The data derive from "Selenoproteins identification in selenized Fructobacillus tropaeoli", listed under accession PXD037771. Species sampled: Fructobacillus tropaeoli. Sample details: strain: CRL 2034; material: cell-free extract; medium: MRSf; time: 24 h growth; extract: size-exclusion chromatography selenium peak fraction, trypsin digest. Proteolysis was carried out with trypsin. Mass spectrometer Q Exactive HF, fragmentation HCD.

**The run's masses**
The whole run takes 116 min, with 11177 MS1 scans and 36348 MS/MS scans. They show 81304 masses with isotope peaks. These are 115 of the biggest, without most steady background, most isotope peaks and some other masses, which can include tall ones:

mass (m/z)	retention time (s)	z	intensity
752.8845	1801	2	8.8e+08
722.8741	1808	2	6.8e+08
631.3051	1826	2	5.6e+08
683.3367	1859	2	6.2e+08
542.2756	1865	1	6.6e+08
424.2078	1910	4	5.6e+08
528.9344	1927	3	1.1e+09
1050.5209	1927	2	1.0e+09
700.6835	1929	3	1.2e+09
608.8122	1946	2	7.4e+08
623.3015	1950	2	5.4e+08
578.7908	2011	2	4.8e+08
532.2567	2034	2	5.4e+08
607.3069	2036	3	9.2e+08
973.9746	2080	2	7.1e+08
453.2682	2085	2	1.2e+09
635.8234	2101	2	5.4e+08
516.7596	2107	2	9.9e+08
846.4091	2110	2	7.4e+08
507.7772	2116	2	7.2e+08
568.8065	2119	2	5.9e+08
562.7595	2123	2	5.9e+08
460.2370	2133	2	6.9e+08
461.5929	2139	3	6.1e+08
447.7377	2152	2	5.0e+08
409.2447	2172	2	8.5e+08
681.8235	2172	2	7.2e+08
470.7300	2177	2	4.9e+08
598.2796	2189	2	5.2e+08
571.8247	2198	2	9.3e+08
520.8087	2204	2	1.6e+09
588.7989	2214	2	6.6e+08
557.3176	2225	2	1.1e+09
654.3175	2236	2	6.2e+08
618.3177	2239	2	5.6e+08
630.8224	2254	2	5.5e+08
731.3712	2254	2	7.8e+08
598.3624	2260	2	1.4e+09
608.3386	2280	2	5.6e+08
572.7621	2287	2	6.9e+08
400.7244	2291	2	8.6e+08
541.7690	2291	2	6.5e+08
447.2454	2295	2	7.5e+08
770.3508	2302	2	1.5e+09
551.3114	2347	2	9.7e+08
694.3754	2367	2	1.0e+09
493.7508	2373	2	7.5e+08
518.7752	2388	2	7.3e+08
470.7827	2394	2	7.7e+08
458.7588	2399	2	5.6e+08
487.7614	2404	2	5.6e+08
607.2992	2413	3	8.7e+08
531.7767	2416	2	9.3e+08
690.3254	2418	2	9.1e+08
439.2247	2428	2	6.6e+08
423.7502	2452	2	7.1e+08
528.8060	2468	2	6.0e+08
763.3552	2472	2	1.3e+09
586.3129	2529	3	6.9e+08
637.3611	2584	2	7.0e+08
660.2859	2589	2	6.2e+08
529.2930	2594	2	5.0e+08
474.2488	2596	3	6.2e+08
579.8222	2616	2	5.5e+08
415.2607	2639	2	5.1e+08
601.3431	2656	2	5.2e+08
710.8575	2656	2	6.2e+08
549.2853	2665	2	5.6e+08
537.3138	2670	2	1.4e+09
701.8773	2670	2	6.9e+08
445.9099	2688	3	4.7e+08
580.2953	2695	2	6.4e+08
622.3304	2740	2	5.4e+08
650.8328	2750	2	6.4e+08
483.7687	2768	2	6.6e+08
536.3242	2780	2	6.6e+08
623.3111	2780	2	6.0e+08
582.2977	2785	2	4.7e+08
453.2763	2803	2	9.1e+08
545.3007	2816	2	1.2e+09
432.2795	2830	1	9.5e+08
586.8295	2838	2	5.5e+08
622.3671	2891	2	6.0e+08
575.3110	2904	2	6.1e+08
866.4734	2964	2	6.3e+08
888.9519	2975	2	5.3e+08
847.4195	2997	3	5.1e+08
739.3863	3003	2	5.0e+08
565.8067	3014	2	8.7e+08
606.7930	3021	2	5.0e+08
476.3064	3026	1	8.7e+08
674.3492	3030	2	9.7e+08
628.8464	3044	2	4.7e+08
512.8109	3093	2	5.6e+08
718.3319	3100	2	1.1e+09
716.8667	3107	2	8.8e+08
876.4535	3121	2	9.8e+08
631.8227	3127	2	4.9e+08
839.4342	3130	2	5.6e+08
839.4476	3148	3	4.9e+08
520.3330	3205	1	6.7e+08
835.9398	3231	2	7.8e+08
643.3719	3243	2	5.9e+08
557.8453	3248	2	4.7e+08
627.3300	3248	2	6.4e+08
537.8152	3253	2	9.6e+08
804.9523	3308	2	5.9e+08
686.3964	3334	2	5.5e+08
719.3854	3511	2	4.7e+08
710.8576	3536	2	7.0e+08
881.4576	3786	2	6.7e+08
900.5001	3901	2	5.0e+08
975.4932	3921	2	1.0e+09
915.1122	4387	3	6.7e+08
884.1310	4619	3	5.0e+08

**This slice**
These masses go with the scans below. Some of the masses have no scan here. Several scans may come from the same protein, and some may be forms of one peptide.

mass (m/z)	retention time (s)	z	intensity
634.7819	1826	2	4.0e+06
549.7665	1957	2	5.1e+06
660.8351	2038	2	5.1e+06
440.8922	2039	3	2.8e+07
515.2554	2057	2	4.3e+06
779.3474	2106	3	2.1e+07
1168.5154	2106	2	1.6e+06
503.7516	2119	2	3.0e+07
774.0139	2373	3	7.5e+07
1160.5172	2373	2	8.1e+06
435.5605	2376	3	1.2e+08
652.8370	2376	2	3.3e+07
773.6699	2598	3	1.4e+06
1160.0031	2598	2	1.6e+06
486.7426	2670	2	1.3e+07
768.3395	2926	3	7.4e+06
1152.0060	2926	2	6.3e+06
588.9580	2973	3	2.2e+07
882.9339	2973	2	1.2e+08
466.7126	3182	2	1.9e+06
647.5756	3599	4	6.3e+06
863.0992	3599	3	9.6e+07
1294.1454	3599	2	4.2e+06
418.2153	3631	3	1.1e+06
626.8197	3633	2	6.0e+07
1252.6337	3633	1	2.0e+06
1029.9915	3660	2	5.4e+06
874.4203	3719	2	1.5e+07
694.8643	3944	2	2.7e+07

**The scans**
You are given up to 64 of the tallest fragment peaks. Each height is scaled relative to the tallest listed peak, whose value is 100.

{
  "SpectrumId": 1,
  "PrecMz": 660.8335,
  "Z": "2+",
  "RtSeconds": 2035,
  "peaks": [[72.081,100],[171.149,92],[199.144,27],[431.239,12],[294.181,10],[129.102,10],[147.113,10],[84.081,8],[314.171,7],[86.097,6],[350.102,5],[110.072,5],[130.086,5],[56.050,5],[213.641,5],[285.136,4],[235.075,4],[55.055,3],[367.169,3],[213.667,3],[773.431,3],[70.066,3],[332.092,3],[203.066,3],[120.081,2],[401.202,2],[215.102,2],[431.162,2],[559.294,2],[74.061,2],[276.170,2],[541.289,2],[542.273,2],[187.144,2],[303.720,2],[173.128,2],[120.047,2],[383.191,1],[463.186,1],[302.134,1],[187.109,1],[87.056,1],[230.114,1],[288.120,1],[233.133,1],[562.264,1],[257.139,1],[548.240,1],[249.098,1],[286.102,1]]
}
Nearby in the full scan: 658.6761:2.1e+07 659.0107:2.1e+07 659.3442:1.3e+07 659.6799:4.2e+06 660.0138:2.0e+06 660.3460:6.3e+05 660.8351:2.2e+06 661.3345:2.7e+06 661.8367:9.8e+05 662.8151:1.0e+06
Peptide matches:
  VVDSM[Oxidation]ITQHFK 99%
Ion assignments: imm. V 72.081; imm. T 74.061; imm. K-NH3 84.081; imm. L/I 86.097; imm. H 110.072; imm. F 120.081; y1-H2O 129.102; y1-NH3 130.086; y1 147.113; a2 171.149; internal VD-CO 187.109; b2 199.144; internal DS 203.066; internal VD 215.102; internal TQ 230.114; internal SM[Oxidation] 235.075; internal HF-CO 257.139; y2-H2O 276.170; internal HF 285.136; y2 294.181; internal VDS 302.134; b3 314.171; internal DSM[Oxidation]-H2O 332.092; internal DSM[Oxidation] 350.102; internal TQH 367.169; b4-H2O 383.191; b4 401.202; y3 431.239; internal DSM[Oxidation]I 463.186; y4-H2O 541.289; y4-NH3 542.273; b5 548.240; y4 559.294; y6 773.431

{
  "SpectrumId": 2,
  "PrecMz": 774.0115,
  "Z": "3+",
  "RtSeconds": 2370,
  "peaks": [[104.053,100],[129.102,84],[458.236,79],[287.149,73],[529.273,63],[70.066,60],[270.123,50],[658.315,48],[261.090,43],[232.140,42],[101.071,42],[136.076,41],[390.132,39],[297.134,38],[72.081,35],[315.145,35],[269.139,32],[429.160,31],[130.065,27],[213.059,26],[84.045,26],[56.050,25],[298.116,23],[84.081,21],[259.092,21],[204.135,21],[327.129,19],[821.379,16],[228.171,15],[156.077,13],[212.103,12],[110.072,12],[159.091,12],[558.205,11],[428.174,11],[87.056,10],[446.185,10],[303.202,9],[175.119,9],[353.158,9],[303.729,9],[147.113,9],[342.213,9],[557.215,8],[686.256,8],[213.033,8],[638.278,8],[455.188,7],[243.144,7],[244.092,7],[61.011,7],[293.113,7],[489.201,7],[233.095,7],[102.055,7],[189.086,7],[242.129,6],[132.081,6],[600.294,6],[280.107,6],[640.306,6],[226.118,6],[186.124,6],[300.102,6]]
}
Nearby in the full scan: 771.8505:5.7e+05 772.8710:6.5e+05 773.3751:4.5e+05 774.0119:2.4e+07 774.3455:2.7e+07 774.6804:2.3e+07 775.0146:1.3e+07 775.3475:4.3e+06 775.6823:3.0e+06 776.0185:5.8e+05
Peptide matches:
  QWMEEVKNPNDQYEAPEGR 99%
Ion assignments: imm. P 70.066; imm. V 72.081; imm. E-H2O 84.045; imm. K-NH3 84.081; imm. N 87.056; a1 101.071; imm. E 102.055; imm. M 104.053; imm. Y 136.076; imm. W 159.091; y1 175.119; internal NP 212.103; internal VK 228.171; y2 232.140; internal ME-CO 233.095; internal KN 243.144; internal DQ 244.092; internal EE 259.092; internal ME 261.090; a2 287.149; internal YE 293.113; b2-H2O 297.134; b2-NH3 298.116; b2 315.145; internal PND 327.129; internal VKN 342.213; internal MEE 390.132; b3-H2O 428.174; b3-NH3 429.160; b3 446.185; internal PNDQ 455.188; y4 458.236; internal MEEV 489.201; y5 529.273; b4-H2O 557.215; b4-NH3 558.205; y11 2+ 638.278; y6-H2O 640.306; y6 658.315; b5-H2O 686.256; y7 821.379

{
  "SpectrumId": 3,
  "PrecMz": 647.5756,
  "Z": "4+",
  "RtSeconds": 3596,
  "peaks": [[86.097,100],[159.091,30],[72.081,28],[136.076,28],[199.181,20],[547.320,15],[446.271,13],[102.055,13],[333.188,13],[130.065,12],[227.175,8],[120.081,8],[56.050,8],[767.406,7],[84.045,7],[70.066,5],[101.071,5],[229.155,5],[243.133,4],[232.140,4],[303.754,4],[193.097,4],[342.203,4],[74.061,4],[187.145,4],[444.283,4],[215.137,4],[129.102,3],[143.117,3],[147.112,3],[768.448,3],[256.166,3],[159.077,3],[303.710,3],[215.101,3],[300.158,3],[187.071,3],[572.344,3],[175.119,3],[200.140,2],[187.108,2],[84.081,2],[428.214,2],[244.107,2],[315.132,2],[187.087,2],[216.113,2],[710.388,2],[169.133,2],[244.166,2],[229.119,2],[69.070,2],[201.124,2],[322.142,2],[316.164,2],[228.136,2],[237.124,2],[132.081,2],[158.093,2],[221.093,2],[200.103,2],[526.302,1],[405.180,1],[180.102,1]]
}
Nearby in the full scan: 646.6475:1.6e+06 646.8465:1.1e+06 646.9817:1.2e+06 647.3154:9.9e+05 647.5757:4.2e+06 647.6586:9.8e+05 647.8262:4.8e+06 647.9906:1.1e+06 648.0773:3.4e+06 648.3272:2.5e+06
Peptide matches:
  ILDAQLSEHQAEGWLEGYTLTGR 90%
Ion assignments: imm. T 74.061; imm. E-H2O 84.045; imm. L/I 86.097; imm. Q 101.071; imm. E 102.055; imm. Y 136.076; y1-NH3 158.093; internal TG 159.077; imm. W 159.091; y1 175.119; internal DA 187.071; internal TL-CO 187.145; internal GY-CO 193.097; a2 199.181; internal AQ 200.103; internal LS 201.124; internal TL 215.137; internal GW-CO 216.113; internal GY 221.093; b2 227.175; internal LD 229.119; y2 232.140; internal LE 243.133; internal GW 244.107; internal LDA 300.158; internal DAQ 315.132; y3-NH3 316.164; internal GYT 322.142; y3 333.188; b3 342.203; internal LDAQ 428.214; y4 446.271; y5 547.320; y6 710.388; y7 767.406

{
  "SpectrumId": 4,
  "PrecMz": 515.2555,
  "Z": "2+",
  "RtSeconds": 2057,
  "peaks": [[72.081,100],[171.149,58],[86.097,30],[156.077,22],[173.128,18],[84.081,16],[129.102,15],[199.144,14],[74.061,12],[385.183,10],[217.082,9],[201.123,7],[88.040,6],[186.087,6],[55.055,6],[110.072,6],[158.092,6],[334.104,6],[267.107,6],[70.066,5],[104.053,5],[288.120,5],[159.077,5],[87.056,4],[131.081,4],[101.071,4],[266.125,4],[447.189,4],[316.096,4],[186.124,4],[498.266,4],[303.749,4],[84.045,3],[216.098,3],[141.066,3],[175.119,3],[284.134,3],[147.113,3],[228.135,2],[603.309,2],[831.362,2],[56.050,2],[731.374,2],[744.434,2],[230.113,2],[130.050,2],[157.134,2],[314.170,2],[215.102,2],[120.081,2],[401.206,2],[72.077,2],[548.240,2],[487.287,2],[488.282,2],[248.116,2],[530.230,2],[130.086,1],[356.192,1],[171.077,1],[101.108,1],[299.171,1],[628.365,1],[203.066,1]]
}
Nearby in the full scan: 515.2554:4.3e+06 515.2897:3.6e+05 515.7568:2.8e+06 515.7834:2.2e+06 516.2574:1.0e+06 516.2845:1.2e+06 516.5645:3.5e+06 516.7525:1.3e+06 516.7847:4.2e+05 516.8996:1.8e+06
Against scan 1, the neutral mass is about 291.16 Da lighter. Shared peaks include scan 1's b2, b3 and b4.
Peptide matches:
  VVDSMITQH 99%
Ion assignments: imm. V 72.081; imm. T 74.061; imm. Q-NH3 84.045; imm. L/I 86.097; imm. D 88.040; imm. Q 101.071; imm. M 104.053; imm. H 110.072; y1 156.077; a2 171.149; b2 199.144; internal DS 203.066; internal VD 215.102; internal TQ 230.113; y2-H2O 266.125; y2-NH3 267.107; y2 284.134; b3 314.170; internal DSM-H2O 316.096; internal DSM 334.104; y3 385.183; b4 401.206; internal DSMI 447.189; y4 498.266; y7 831.362

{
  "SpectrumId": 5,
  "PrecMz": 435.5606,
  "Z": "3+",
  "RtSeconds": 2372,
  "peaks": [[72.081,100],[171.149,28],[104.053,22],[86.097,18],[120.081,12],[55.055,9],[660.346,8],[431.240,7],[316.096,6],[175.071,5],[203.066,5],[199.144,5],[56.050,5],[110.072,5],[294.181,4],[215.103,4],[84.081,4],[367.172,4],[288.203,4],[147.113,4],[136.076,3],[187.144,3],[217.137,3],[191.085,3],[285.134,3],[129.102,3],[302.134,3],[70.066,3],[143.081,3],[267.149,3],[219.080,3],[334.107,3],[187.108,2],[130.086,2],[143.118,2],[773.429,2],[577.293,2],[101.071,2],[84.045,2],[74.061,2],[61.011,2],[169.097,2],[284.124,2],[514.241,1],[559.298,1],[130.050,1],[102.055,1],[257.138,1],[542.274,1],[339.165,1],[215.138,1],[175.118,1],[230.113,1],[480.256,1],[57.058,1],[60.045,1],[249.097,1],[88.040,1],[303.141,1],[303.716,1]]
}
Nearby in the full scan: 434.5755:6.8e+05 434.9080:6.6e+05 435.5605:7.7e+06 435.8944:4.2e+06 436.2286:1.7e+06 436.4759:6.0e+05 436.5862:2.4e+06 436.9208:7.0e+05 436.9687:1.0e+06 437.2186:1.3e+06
Relative to scan 1, this peptide measures about 15.99 Da lighter. Recurring here: that scan's b2, y1, y2, y3, y4 and y6.
Peptide matches:
  VVDSMITQHFK 99%
Ion assignments: imm. S 60.045; imm. V 72.081; y1 2+ 74.061; imm. Q-NH3 84.045; imm. K-NH3 84.081; imm. L/I 86.097; imm. D 88.040; imm. Q 101.071; imm. M 104.053; imm. H 110.072; imm. F 120.081; y1-H2O 129.102; y1-NH3 130.086; y1 147.113; a2 171.149; internal DS-CO 175.071; internal VD-CO 187.108; internal IT-CO 187.144; internal SM-CO 191.085; b2 199.144; internal DS 203.066; internal VD 215.103; internal IT 215.138; internal SM 219.080; internal TQ 230.113; internal HF-CO 257.138; internal VDS-H2O 284.124; internal HF 285.134; y2 294.181; internal VDS 302.134; internal DSM-H2O 316.096; internal DSM 334.107; internal TQH 367.172; y3 431.240; internal ITQH 480.256; internal TQHF 514.241; y4-NH3 542.274; y4 559.298; y5 660.346; y6 773.429

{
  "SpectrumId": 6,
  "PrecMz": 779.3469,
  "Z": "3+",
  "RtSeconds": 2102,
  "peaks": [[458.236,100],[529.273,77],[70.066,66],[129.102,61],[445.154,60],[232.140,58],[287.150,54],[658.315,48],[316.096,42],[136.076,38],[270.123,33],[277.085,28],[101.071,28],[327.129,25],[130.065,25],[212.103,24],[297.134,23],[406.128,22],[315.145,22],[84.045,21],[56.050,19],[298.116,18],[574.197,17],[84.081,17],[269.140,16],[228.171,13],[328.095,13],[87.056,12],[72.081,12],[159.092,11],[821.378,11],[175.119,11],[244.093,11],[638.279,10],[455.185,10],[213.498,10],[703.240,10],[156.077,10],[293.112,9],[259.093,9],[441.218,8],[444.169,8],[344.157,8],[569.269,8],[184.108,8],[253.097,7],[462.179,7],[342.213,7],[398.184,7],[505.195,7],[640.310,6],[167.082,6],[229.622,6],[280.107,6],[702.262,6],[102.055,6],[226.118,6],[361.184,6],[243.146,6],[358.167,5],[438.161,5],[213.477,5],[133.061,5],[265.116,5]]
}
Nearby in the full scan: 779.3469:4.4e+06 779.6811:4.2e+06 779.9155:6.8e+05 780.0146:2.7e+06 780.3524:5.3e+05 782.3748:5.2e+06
Compared with scan 2, the neutral mass is about 16.01 Da heavier. Shared peaks include scan 2's b2, y1, y2, y4, y5, y6, y7 and y11 2+. Shifted by that mass: scan 2's b3 to 462.179.
Peptide matches:
  QWM[Oxidation]EEVKNPNDQYEAPEGR 99%
Ion assignments: imm. P 70.066; imm. V 72.081; imm. E-H2O 84.045; imm. K-NH3 84.081; imm. N 87.056; a1 101.071; imm. E 102.055; imm. Y 136.076; imm. W 159.092; y1 175.119; internal NP-CO 184.108; internal NP 212.103; internal VK 228.171; y4 2+ 229.622; y2 232.140; internal KN 243.146; internal DQ 244.093; internal EE 259.093; internal M[Oxidation]E 277.085; a2 287.150; internal YE 293.112; b2-H2O 297.134; b2-NH3 298.116; b2 315.145; internal PND 327.129; internal VKN 342.213; y3-NH3 344.157; y3 361.184; b3-CH4SO 398.184; internal M[Oxidation]EE 406.128; b3-H2O 444.169; b3-NH3 445.154; internal PNDQ 455.185; y4 458.236; b3 462.179; internal M[Oxidation]EEV 505.195; y5 529.273; b4-NH3 574.197; y11 2+ 638.279; y6-H2O 640.310; y6 658.315; b5-H2O 702.262; b5-NH3 703.240; y7 821.378

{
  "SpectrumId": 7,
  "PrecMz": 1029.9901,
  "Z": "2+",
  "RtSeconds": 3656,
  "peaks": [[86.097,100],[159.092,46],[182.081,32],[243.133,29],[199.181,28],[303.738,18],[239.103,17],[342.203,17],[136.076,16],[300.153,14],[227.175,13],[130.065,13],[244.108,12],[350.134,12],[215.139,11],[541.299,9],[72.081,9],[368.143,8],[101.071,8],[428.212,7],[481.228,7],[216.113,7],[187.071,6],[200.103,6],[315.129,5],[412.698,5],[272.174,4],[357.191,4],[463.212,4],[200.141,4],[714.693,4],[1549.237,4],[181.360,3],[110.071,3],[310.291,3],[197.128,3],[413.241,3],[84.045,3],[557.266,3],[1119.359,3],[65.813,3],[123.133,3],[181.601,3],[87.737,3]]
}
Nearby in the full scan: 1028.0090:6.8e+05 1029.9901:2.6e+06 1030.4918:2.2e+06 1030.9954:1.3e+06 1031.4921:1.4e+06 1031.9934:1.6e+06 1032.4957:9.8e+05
Compared with scan 3, the neutral mass is about 528.31 Da lighter. Shared peaks include scan 3's b2 and b3. Moved by the same mass: that scan's y6 to 182.081 (y1 here), y7 to 239.103 (y2 here).
Peptide matches:
  ILDAQLSEHQAEGWLEGY 90%
Ion assignments: imm. E-H2O 84.045; imm. L/I 86.097; imm. Q 101.071; imm. H 110.071; imm. Y 136.076; imm. W 159.092; y1 182.081; internal DA 187.071; a2 199.181; internal AQ 200.103; internal LE-CO 215.139; internal GW-CO 216.113; b2 227.175; y2 239.103; internal LE 243.133; internal GW 244.108; internal LDA 300.153; internal DAQ 315.129; b3 342.203; y3-H2O 350.134; internal GWL 357.191; y3 368.143; b4 413.241; internal LDAQ 428.212; y4 481.228; b5 541.299

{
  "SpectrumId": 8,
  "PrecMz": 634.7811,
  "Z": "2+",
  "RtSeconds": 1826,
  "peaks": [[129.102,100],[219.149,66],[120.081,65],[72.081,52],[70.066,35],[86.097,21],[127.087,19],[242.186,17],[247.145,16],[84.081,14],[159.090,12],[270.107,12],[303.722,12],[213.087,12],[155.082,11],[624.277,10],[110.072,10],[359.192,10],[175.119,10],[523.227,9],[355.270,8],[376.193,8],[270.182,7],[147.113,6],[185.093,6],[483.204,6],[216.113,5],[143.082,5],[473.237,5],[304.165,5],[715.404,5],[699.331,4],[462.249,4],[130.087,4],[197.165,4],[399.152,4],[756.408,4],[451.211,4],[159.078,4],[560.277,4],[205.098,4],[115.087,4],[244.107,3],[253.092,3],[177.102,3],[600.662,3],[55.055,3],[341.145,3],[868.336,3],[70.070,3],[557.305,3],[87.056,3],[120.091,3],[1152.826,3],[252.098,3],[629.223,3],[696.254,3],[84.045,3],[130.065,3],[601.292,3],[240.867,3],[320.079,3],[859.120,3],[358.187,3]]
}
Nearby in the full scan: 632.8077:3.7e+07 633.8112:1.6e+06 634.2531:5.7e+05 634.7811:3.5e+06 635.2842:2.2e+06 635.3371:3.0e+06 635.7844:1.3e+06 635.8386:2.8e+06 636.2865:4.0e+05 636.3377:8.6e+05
Peptide matches:
  VFGPDETM[Oxidation]SNR 99%
Ion assignments: imm. P 70.066; imm. V 72.081; imm. E-H2O 84.045; imm. N 87.056; imm. F 120.081; internal GP-CO 127.087; internal GP 155.082; y1 175.119; internal FG-CO 177.102; internal PD-CO 185.093; internal FG 205.098; internal PD 213.087; a2 219.149; b2 247.145; internal GPD 270.107; b3 304.165; y3-H2O 358.187; y3 376.193; internal GPDE 399.152; y8 2+ 483.204; y4 523.227; y5-CH4SO 560.277; y5 624.277; y7 868.336

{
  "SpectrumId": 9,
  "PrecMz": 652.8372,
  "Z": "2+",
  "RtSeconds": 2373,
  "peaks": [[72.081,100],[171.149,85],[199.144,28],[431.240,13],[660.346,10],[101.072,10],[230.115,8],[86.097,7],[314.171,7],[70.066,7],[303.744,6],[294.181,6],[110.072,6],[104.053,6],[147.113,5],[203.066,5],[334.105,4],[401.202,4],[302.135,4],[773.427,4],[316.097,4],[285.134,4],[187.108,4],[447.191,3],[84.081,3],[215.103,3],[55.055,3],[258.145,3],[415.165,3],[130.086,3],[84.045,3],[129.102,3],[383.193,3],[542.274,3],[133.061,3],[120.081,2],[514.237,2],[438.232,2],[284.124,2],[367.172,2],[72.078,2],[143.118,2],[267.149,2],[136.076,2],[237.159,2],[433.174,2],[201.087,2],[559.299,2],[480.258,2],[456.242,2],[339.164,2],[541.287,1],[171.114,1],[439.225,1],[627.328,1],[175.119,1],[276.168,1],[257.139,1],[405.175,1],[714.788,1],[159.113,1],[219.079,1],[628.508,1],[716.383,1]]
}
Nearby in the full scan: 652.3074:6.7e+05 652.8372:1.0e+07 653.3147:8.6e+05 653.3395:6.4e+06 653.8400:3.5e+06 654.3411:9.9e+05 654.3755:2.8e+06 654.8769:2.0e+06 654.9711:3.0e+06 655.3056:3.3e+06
Same neutral mass as scan 5, at another charge and at about the same time. Recurring here: that scan's b2, y1, y2, y3, y4, y5 and y6.
Peptide matches:
  VVDSMITQHFK 99%
Ion assignments: imm. V 72.081; imm. Q-NH3 84.045; imm. K-NH3 84.081; imm. L/I 86.097; imm. Q 101.072; imm. M 104.053; imm. H 110.072; imm. F 120.081; y1-H2O 129.102; y1-NH3 130.086; y1 147.113; a2 171.149; internal VD-CO 187.108; b2 199.144; internal DS 203.066; internal VD 215.103; internal SM 219.079; internal TQ 230.115; internal HF-CO 257.139; y2-H2O 276.168; internal VDS-H2O 284.124; internal HF 285.134; y2 294.181; internal VDS 302.135; b3 314.171; internal DSM-H2O 316.097; internal DSM 334.105; internal TQH 367.172; b4-H2O 383.193; b4 401.202; y3 431.240; internal VDSM 433.174; internal DSMI 447.191; internal ITQH 480.258; b5-H2O 514.237; y4-H2O 541.287; y4-NH3 542.274; y4 559.299; y5 660.346; y6 773.427

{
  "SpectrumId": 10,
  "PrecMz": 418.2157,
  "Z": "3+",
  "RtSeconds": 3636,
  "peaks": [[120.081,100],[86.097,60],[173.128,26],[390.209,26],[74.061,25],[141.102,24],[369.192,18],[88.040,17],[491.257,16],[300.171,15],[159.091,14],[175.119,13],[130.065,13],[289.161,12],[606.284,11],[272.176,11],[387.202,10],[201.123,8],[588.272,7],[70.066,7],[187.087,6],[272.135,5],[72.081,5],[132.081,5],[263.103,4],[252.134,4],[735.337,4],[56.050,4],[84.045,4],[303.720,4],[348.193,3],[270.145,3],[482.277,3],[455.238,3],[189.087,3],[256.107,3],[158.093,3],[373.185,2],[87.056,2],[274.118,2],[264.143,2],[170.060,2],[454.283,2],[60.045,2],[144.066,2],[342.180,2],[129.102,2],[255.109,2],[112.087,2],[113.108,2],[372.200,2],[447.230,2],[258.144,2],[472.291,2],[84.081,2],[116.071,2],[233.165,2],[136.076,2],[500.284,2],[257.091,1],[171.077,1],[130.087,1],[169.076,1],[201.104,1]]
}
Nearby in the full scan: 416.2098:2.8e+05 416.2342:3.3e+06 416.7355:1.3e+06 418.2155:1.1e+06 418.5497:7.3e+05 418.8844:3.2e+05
Peptide matches:
  LWSLFDTTNR 99%
Ion assignments: imm. S 60.045; imm. T 74.061; imm. L/I 86.097; imm. N 87.056; imm. D 88.040; imm. R-NH3 112.087; imm. F 120.081; y1-NH3 158.093; imm. W 159.091; internal SL-CO 173.128; y1 175.119; internal SL 201.123; internal WS-H2O 256.107; internal FD 263.103; y2-NH3 272.135; a2 272.176; internal WS 274.118; y2 289.161; b2 300.171; internal SLF 348.193; b3-H2O 369.192; y3-H2O 372.200; y3-NH3 373.185; b3 387.202; y3 390.209; a4 472.291; b4-H2O 482.277; y4 491.257; b4 500.284; y5-H2O 588.272; y5 606.284; y6-H2O 735.337

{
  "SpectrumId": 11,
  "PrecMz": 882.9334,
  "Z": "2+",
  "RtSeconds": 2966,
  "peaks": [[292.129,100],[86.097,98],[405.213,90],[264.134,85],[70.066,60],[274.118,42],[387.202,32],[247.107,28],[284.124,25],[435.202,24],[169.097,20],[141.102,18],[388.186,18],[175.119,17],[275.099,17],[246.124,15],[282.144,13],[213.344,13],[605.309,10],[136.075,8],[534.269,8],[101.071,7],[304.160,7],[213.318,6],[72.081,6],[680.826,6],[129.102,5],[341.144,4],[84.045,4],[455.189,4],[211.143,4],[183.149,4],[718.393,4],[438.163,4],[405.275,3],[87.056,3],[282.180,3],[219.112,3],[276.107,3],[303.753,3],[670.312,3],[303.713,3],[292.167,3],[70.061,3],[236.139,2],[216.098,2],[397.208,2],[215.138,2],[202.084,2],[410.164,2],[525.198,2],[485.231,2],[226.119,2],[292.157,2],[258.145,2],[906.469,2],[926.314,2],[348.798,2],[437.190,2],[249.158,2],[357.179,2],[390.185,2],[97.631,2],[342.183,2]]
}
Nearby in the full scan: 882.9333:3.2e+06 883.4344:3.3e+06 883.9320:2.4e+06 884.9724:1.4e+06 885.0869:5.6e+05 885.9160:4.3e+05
Peptide matches:
  QYLPADGNSTLAVMER 99%
Ion assignments: imm. P 70.066; imm. V 72.081; imm. E-H2O 84.045; imm. L/I 86.097; imm. N 87.056; a1 101.071; imm. Y 136.075; internal PA-CO 141.102; internal PA 169.097; y1 175.119; internal LP-CO 183.149; internal NS 202.084; internal LP 211.143; internal TL 215.138; a2 264.134; b2-H2O 274.118; b2-NH3 275.099; internal LPA 282.180; internal PAD 284.124; b2 292.129; y2 304.160; internal PADG 341.144; b3-H2O 387.202; b3-NH3 388.186; internal LPAD 397.208; b3 405.213; y3 435.202; internal PADGN 455.189; y4 534.269; y5 605.309; b6-H2O 670.312; y13 2+ 680.826; y6 718.393; y8 906.469

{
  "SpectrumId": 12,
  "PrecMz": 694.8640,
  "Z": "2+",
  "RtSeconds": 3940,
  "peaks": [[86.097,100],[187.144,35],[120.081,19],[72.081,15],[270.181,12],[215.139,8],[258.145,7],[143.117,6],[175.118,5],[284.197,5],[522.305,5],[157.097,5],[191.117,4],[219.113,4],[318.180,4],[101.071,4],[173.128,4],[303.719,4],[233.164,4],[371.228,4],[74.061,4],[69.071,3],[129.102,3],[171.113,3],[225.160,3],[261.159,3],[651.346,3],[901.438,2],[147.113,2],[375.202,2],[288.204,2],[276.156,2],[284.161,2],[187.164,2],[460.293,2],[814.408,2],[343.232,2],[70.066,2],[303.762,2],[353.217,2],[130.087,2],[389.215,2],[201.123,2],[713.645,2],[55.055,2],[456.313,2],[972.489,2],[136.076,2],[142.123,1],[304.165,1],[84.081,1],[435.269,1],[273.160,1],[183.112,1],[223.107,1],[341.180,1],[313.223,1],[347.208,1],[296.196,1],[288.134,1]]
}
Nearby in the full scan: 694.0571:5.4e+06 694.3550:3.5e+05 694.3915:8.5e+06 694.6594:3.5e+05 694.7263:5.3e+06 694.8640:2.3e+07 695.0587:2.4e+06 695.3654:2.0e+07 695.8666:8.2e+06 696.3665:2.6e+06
Peptide matches:
  VGIFASYESFLR 99%
Ion assignments: imm. V 72.081; imm. L/I 86.097; imm. F 120.081; a2 129.102; imm. Y 136.076; internal GI-CO 143.117; b2 157.097; internal GI 171.113; y1 175.118; internal FA-CO 191.117; internal FA 219.113; internal IF-CO 233.164; internal IF 261.159; b3 270.181; y2 288.204; internal GIF 318.180; internal GIFA 389.215; y3 435.269; y4 522.305; y5 651.346; y6 814.408; y7 901.438; y8 972.489

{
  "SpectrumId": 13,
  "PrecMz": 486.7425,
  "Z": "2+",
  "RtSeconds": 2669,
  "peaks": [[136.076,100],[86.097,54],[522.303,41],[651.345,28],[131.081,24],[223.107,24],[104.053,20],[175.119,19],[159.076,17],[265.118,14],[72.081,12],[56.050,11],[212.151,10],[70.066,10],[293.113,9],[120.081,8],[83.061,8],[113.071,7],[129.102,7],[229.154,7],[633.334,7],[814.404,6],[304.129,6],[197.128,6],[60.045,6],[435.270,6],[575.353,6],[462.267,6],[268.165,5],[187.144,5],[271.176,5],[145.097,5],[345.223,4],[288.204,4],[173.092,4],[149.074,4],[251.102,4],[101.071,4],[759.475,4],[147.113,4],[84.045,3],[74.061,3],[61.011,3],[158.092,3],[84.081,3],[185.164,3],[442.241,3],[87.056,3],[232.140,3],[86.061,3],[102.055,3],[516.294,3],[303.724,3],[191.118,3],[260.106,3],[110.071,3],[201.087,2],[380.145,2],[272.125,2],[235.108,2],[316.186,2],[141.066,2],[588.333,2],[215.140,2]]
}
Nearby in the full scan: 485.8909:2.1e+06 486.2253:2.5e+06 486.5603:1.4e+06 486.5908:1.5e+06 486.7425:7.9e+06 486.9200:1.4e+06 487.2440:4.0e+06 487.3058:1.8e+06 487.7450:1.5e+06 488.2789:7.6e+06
Relative to scan 12, the neutral mass is about 416.24 Da lighter. The peaks in common include that scan's y1, y2, y3, y4, y5 and y6.
Peptide matches:
  ASYESFLR 99%
Ion assignments: imm. S 60.045; imm. E-H2O 84.045; imm. L/I 86.097; imm. E 102.055; imm. F 120.081; a2 131.081; imm. Y 136.076; b2-H2O 141.066; y1-NH3 158.092; b2 159.076; y1 175.119; internal SY-CO 223.107; internal SF 235.108; internal SY 251.102; internal YE-CO 265.118; y2-NH3 271.176; y2 288.204; internal YE 293.113; b3-H2O 304.129; internal SYE 380.145; y3 435.270; y4 522.303; y5-H2O 633.334; y5 651.345; y6 814.404

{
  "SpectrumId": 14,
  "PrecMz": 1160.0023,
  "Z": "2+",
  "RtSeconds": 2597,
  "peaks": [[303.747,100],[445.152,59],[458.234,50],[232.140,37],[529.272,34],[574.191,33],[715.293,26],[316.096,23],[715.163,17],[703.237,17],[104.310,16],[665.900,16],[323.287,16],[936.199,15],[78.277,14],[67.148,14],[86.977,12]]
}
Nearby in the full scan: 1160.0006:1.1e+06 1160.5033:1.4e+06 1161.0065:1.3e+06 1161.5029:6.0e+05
Relative to scan 6, the neutral mass is about 17.03 Da lighter. Shared peaks include that scan's y2, y4 and y5. Moved by the same mass: that scan's b3 to 445.152.
Peptide matches:
  [Gln->pyro-Glu]-QWM[Oxidation]EEVKNPNDQYEAPEGR 90%
Ion assignments: y2 232.140; b3 445.152; y4 458.234; y5 529.272; b4 574.191; b5 703.237

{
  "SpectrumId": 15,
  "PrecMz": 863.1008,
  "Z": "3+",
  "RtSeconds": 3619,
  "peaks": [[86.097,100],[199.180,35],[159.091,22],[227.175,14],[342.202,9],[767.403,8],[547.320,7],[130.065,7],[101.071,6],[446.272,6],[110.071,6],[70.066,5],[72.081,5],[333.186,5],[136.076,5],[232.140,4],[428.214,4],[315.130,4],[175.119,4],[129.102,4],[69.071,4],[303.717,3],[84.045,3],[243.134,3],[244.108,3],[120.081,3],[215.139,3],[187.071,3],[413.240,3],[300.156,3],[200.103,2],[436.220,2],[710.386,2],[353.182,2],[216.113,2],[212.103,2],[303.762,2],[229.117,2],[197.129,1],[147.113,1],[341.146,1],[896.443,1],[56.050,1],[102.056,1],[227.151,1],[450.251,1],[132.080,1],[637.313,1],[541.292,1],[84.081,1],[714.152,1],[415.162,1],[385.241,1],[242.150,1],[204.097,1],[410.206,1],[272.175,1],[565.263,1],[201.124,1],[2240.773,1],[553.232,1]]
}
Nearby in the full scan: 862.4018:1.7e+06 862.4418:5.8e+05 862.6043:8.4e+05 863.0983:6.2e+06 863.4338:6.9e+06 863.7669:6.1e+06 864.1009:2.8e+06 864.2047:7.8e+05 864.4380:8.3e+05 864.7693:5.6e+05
Same neutral mass as scan 3, in a different charge state and at about the same time. Shared peaks include scan 3's b3, y1, y2, y3, y4, y5, y6 and y7.
Peptide matches:
  ILDAQLSEHQAEGWLEGYTLTGR 99%
Ion assignments: imm. E-H2O 84.045; imm. L/I 86.097; imm. Q 101.071; imm. E 102.056; imm. H 110.071; imm. Y 136.076; imm. W 159.091; y1 175.119; internal DA 187.071; internal TL-H2O 197.129; a2 199.180; internal AQ 200.103; internal LS 201.124; internal TL 215.139; internal GW-CO 216.113; b2 227.175; internal LD 229.117; y2 232.140; internal QL 242.150; internal LE 243.134; internal GW 244.108; internal LDA 300.156; internal DAQ 315.130; y3 333.186; b3 342.202; b4 413.240; internal LDAQ 428.214; y4 446.272; b5 541.292; y5 547.320; y6 710.386; y7 767.403; y8 896.443

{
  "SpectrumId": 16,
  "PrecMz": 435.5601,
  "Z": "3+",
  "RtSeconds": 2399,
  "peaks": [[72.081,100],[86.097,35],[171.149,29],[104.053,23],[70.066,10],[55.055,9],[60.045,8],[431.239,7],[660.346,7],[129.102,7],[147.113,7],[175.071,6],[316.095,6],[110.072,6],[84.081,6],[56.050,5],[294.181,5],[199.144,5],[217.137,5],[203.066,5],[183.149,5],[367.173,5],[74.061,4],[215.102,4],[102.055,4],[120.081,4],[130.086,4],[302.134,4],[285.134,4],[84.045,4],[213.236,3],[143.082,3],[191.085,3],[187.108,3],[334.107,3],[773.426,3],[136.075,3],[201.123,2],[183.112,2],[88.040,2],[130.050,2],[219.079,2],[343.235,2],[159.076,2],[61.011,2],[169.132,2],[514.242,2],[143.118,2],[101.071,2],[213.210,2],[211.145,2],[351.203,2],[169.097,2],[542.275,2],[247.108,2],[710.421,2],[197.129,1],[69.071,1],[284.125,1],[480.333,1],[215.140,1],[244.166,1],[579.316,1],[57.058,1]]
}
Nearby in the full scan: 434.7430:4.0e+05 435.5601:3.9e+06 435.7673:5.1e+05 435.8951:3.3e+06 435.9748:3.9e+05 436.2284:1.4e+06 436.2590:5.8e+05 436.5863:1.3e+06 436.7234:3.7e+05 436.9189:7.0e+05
The same neutral mass as scan 9, in a different charge state and at about the same time. The peaks in common include scan 9's b2, y1, y2, y3, y5 and y6.
Peptide matches:
  VVDSMITQHFK 99%
Ion assignments: imm. S 60.045; imm. V 72.081; y1 2+ 74.061; imm. Q-NH3 84.045; imm. K-NH3 84.081; imm. L/I 86.097; imm. D 88.040; imm. Q 101.071; imm. M 104.053; imm. H 110.072; imm. F 120.081; y1-H2O 129.102; y1-NH3 130.086; y1 147.113; a2 171.149; internal DS-CO 175.071; internal VD-CO 187.108; internal SM-CO 191.085; internal IT-H2O 197.129; b2 199.144; internal DS 203.066; internal VD 215.102; internal IT 215.140; internal SM 219.079; internal VDS-H2O 284.125; internal HF 285.134; y2 294.181; internal VDS 302.134; internal DSM-H2O 316.095; internal DSM 334.107; internal TQH 367.173; y3 431.239; internal TQHF 514.242; y4-NH3 542.275; y5 660.346; y6 773.426

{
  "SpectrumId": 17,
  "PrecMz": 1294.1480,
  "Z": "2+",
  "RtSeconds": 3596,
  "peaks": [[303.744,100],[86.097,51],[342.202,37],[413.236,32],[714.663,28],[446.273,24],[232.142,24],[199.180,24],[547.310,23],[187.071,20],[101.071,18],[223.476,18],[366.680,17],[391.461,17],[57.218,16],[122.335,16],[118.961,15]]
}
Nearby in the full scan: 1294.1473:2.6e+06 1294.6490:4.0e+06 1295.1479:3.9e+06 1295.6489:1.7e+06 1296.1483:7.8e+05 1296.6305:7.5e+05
The same neutral mass as scan 15, in a different charge state and at about the same time. Shared peaks include scan 15's b3, b4, y2, y4 and y5.
Peptide matches:
  ILDAQLSEHQAEGWLEGYTLTGR 60%
  other 40%
Ion assignments: imm. L/I 86.097; imm. Q 101.071; internal DA 187.071; a2 199.180; y2 232.142; b3 342.202; b4 413.236; y4 446.273; y5 547.310

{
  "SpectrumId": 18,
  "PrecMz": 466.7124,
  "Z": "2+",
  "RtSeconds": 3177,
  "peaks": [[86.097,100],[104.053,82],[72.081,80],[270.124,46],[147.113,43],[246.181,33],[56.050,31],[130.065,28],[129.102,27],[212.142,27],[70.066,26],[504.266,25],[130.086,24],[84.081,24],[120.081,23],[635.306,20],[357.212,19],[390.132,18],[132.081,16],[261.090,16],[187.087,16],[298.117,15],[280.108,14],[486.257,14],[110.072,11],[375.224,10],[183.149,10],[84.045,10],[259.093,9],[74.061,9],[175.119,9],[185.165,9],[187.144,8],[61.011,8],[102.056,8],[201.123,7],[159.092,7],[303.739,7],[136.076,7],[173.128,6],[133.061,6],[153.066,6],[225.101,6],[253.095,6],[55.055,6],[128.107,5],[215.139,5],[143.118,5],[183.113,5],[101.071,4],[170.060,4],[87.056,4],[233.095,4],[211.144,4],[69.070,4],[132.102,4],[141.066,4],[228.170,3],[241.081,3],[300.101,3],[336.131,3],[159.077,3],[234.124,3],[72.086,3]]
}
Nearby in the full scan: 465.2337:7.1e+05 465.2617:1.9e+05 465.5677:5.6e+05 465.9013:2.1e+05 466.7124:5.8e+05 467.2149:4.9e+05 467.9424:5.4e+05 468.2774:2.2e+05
Peptide matches:
  [Gln->pyro-Glu]-QWMEEVK 99%
Ion assignments: imm. V 72.081; a1 84.045; imm. K-NH3 84.081; imm. Q 101.071; imm. E 102.056; imm. M 104.053; y1-H2O 129.102; y1-NH3 130.086; y1 147.113; imm. W 159.092; y2-H2O 228.170; internal ME-CO 233.095; internal EE-H2O 241.081; y2 246.181; internal EE 259.093; internal ME 261.090; a2 270.124; b2-H2O 280.108; b2 298.117; y3-H2O 357.212; y3 375.224; internal MEE 390.132; y4-H2O 486.257; y4 504.266; y5 635.306

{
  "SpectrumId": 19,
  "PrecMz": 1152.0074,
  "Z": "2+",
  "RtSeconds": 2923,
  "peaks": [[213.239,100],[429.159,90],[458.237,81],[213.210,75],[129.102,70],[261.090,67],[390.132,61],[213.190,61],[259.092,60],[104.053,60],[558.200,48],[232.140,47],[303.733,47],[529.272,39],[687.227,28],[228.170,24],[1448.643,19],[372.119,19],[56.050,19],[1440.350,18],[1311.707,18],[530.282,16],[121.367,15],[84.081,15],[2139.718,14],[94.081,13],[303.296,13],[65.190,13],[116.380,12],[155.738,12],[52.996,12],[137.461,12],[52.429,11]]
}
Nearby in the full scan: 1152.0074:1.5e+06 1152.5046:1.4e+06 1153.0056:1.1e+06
Against scan 14, this peptide measures about 15.99 Da lighter. Shared peaks include that scan's y2, y4 and y5. Moved by the same mass: that scan's b3 to 429.159, b4 to 558.200.
Peptide matches:
  [Gln->pyro-Glu]-QWMEEVKNPNDQYEAPEGR 90%
Ion assignments: imm. K-NH3 84.081; imm. M 104.053; y2 232.140; internal MEE-H2O 372.119; internal MEE 390.132; b3 429.159; y4 458.237; y5 529.272; b4 558.200

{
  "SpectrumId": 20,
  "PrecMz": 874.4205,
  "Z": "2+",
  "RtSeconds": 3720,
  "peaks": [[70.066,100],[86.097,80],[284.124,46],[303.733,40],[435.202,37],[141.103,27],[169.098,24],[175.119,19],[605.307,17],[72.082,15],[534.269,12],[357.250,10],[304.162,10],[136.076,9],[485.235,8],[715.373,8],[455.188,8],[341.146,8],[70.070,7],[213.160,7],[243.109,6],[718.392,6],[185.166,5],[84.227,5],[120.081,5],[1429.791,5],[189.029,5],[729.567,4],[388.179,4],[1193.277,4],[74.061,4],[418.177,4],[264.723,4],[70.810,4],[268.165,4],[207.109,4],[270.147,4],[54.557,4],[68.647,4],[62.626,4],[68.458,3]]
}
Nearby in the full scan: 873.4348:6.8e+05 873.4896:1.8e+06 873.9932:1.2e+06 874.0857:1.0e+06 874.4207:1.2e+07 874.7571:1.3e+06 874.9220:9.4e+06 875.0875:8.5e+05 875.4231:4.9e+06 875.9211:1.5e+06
Against scan 11, this peptide measures about 17.03 Da lighter. Recurring here: scan 11's y1, y2, y3, y4, y5 and y6.
Peptide matches:
  [Gln->pyro-Glu]-QYLPADGNSTLAVMER 99%
Ion assignments: imm. P 70.066; imm. V 72.082; imm. T 74.061; imm. L/I 86.097; imm. Y 136.076; internal PA-CO 141.103; internal PA 169.098; y1 175.119; internal PAD 284.124; y2 304.162; internal PADG 341.146; y3-NH3 418.177; y3 435.202; internal PADGN 455.188; b4 485.235; y4 534.269; y5 605.307; y6 718.392

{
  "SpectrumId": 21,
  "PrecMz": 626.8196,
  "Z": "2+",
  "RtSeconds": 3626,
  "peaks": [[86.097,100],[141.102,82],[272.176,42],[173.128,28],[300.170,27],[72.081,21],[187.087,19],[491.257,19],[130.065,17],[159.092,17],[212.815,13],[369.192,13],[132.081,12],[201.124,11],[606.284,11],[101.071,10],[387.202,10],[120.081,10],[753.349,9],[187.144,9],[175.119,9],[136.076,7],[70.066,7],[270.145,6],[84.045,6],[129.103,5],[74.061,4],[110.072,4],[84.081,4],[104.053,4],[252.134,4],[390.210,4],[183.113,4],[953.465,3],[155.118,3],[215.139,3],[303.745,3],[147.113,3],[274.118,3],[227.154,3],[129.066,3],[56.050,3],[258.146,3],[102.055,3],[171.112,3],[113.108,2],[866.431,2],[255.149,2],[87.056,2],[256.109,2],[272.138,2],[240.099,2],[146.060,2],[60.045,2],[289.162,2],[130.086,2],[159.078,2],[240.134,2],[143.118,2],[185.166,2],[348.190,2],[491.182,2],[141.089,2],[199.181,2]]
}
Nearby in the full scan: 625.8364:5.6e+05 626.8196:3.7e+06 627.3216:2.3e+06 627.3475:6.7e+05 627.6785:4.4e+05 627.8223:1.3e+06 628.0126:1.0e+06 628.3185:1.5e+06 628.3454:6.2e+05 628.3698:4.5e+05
The same neutral mass as scan 10, in a different charge state and at about the same time. Recurring here: scan 10's b2, b3, y1, y2, y3, y4 and y5.
Peptide matches:
  LWSLFDTTNR 99%
Ion assignments: imm. S 60.045; imm. T 74.061; imm. L/I 86.097; imm. N 87.056; imm. F 120.081; imm. W 159.092; internal SL-CO 173.128; y1 175.119; internal SL-H2O 183.113; internal SL 201.124; internal WS-H2O 256.109; y2-NH3 272.138; a2 272.176; internal WS 274.118; y2 289.162; b2 300.170; internal SLF 348.190; b3-H2O 369.192; b3 387.202; y3 390.210; y4 491.257; y5 606.284; y6 753.349; y7 866.431; y8 953.465

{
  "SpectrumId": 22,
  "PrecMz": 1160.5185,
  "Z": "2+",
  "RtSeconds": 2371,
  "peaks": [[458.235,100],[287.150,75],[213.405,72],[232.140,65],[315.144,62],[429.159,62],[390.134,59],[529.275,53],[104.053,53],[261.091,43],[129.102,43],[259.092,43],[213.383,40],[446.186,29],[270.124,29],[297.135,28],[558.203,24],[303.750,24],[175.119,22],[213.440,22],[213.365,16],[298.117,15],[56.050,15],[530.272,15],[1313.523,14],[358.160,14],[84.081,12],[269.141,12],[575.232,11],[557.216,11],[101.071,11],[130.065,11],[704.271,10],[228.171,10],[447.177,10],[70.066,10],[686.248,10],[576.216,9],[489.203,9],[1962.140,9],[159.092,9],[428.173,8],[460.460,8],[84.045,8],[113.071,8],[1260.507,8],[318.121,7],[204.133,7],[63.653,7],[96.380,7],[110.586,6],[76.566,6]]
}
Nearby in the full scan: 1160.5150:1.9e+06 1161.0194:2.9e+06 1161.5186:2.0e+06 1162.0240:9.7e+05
The same neutral mass as scan 2, in a different charge state and at about the same time. Recurring here: scan 2's b2, b3, y1, y2, y4 and y5.
Peptide matches:
  QWMEEVKNPNDQYEAPEGR 90%
Ion assignments: imm. P 70.066; imm. E-H2O 84.045; imm. K-NH3 84.081; a1 101.071; imm. M 104.053; imm. W 159.092; y1 175.119; internal VK 228.171; y2 232.140; internal EE 259.092; internal ME 261.091; a2 287.150; b2-H2O 297.135; b2-NH3 298.117; b2 315.144; internal EEV 358.160; internal MEE 390.134; b3-H2O 428.173; b3-NH3 429.159; b3 446.186; y4 458.235; internal MEEV 489.203; y5 529.275; b4-H2O 557.216; b4-NH3 558.203; b4 575.232; internal WMEE 576.216; b5 704.271

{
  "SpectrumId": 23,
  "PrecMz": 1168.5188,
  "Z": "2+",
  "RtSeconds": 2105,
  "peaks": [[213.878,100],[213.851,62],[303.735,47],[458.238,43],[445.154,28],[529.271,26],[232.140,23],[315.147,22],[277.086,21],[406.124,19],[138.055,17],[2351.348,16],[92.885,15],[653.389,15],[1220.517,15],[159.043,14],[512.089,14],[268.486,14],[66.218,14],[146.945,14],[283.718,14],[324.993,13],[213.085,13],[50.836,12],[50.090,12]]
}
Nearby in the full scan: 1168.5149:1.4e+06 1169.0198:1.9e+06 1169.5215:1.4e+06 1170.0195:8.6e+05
The same neutral mass as scan 6, in a different charge state and at about the same time. The peaks in common include that scan's b2, y2, y4 and y5.
Peptide matches:
  QWM[Oxidation]EEVKNPNDQYEAPEGR 60%
  other 40%
Ion assignments: y2 232.140; b2 315.147; b3-NH3 445.154; y4 458.238; y5 529.271

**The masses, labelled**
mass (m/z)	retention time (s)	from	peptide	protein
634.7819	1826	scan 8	VFGPDETM[Oxidation]SNR	Phosphoketolase (A0A3F3H105)
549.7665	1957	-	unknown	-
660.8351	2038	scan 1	VVDSM[Oxidation]ITQHFK	Phosphoketolase (A0A3F3H105)
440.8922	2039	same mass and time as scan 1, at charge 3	VVDSM[Oxidation]ITQHFK	Phosphoketolase (A0A3F3H105)
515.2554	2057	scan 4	VVDSMITQH	Phosphoketolase (A0A3F3H105)
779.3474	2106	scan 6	QWM[Oxidation]EEVKNPNDQYEAPEGR	Phosphoketolase (A0A3F3H105)
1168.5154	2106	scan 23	QWM[Oxidation]EEVKNPNDQYEAPEGR (uncertain)	Phosphoketolase (A0A3F3H105), if the peptide is right
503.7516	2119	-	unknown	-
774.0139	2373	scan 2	QWMEEVKNPNDQYEAPEGR	Phosphoketolase (A0A3F3H105)
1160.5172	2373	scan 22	QWMEEVKNPNDQYEAPEGR	Phosphoketolase (A0A3F3H105)
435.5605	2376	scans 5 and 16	VVDSMITQHFK	Phosphoketolase (A0A3F3H105)
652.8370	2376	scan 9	VVDSMITQHFK	Phosphoketolase (A0A3F3H105)
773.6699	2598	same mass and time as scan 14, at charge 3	[Gln->pyro-Glu]-QWM[Oxidation]EEVKNPNDQYEAPEGR	Phosphoketolase (A0A3F3H105)
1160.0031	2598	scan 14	[Gln->pyro-Glu]-QWM[Oxidation]EEVKNPNDQYEAPEGR	Phosphoketolase (A0A3F3H105)
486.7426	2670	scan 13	ASYESFLR	Phosphoketolase (A0A3F3H105)
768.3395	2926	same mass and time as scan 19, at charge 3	[Gln->pyro-Glu]-QWMEEVKNPNDQYEAPEGR	Phosphoketolase (A0A3F3H105)
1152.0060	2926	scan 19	[Gln->pyro-Glu]-QWMEEVKNPNDQYEAPEGR	Phosphoketolase (A0A3F3H105)
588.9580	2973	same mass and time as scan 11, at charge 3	QYLPADGNSTLAVMER	Phosphoketolase (A0A3F3H105)
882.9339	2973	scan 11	QYLPADGNSTLAVMER	Phosphoketolase (A0A3F3H105)
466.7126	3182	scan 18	[Gln->pyro-Glu]-QWMEEVK	Phosphoketolase (A0A3F3H105)
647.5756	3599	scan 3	ILDAQLSEHQAEGWLEGYTLTGR	Phosphoketolase (A0A3F3H105)
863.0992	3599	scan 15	ILDAQLSEHQAEGWLEGYTLTGR	Phosphoketolase (A0A3F3H105)
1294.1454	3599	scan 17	ILDAQLSEHQAEGWLEGYTLTGR (uncertain)	Phosphoketolase (A0A3F3H105), if the peptide is right
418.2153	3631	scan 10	LWSLFDTTNR	Phosphoketolase (A0A3F3H105)
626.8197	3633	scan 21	LWSLFDTTNR	Phosphoketolase (A0A3F3H105)
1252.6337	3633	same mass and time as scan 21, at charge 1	LWSLFDTTNR	Phosphoketolase (A0A3F3H105)
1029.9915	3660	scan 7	ILDAQLSEHQAEGWLEGY	Phosphoketolase (A0A3F3H105)
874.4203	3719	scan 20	[Gln->pyro-Glu]-QYLPADGNSTLAVMER	Phosphoketolase (A0A3F3H105)
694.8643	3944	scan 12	VGIFASYESFLR	Phosphoketolase (A0A3F3H105)

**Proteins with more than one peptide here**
- Scans 1, 2, 3, 4, 5, 6, 7, 8, 9, 10, 11, 12, 13, 14, 15, 16, 18, 19, 20, 21 and 22: 11 peptides of Phosphoketolase (FTRO_0080320, A0A3F3H105). These scans cover residues 435-520 and 574-589 of its 817 residues. Scans 17 and 23 may belong here too.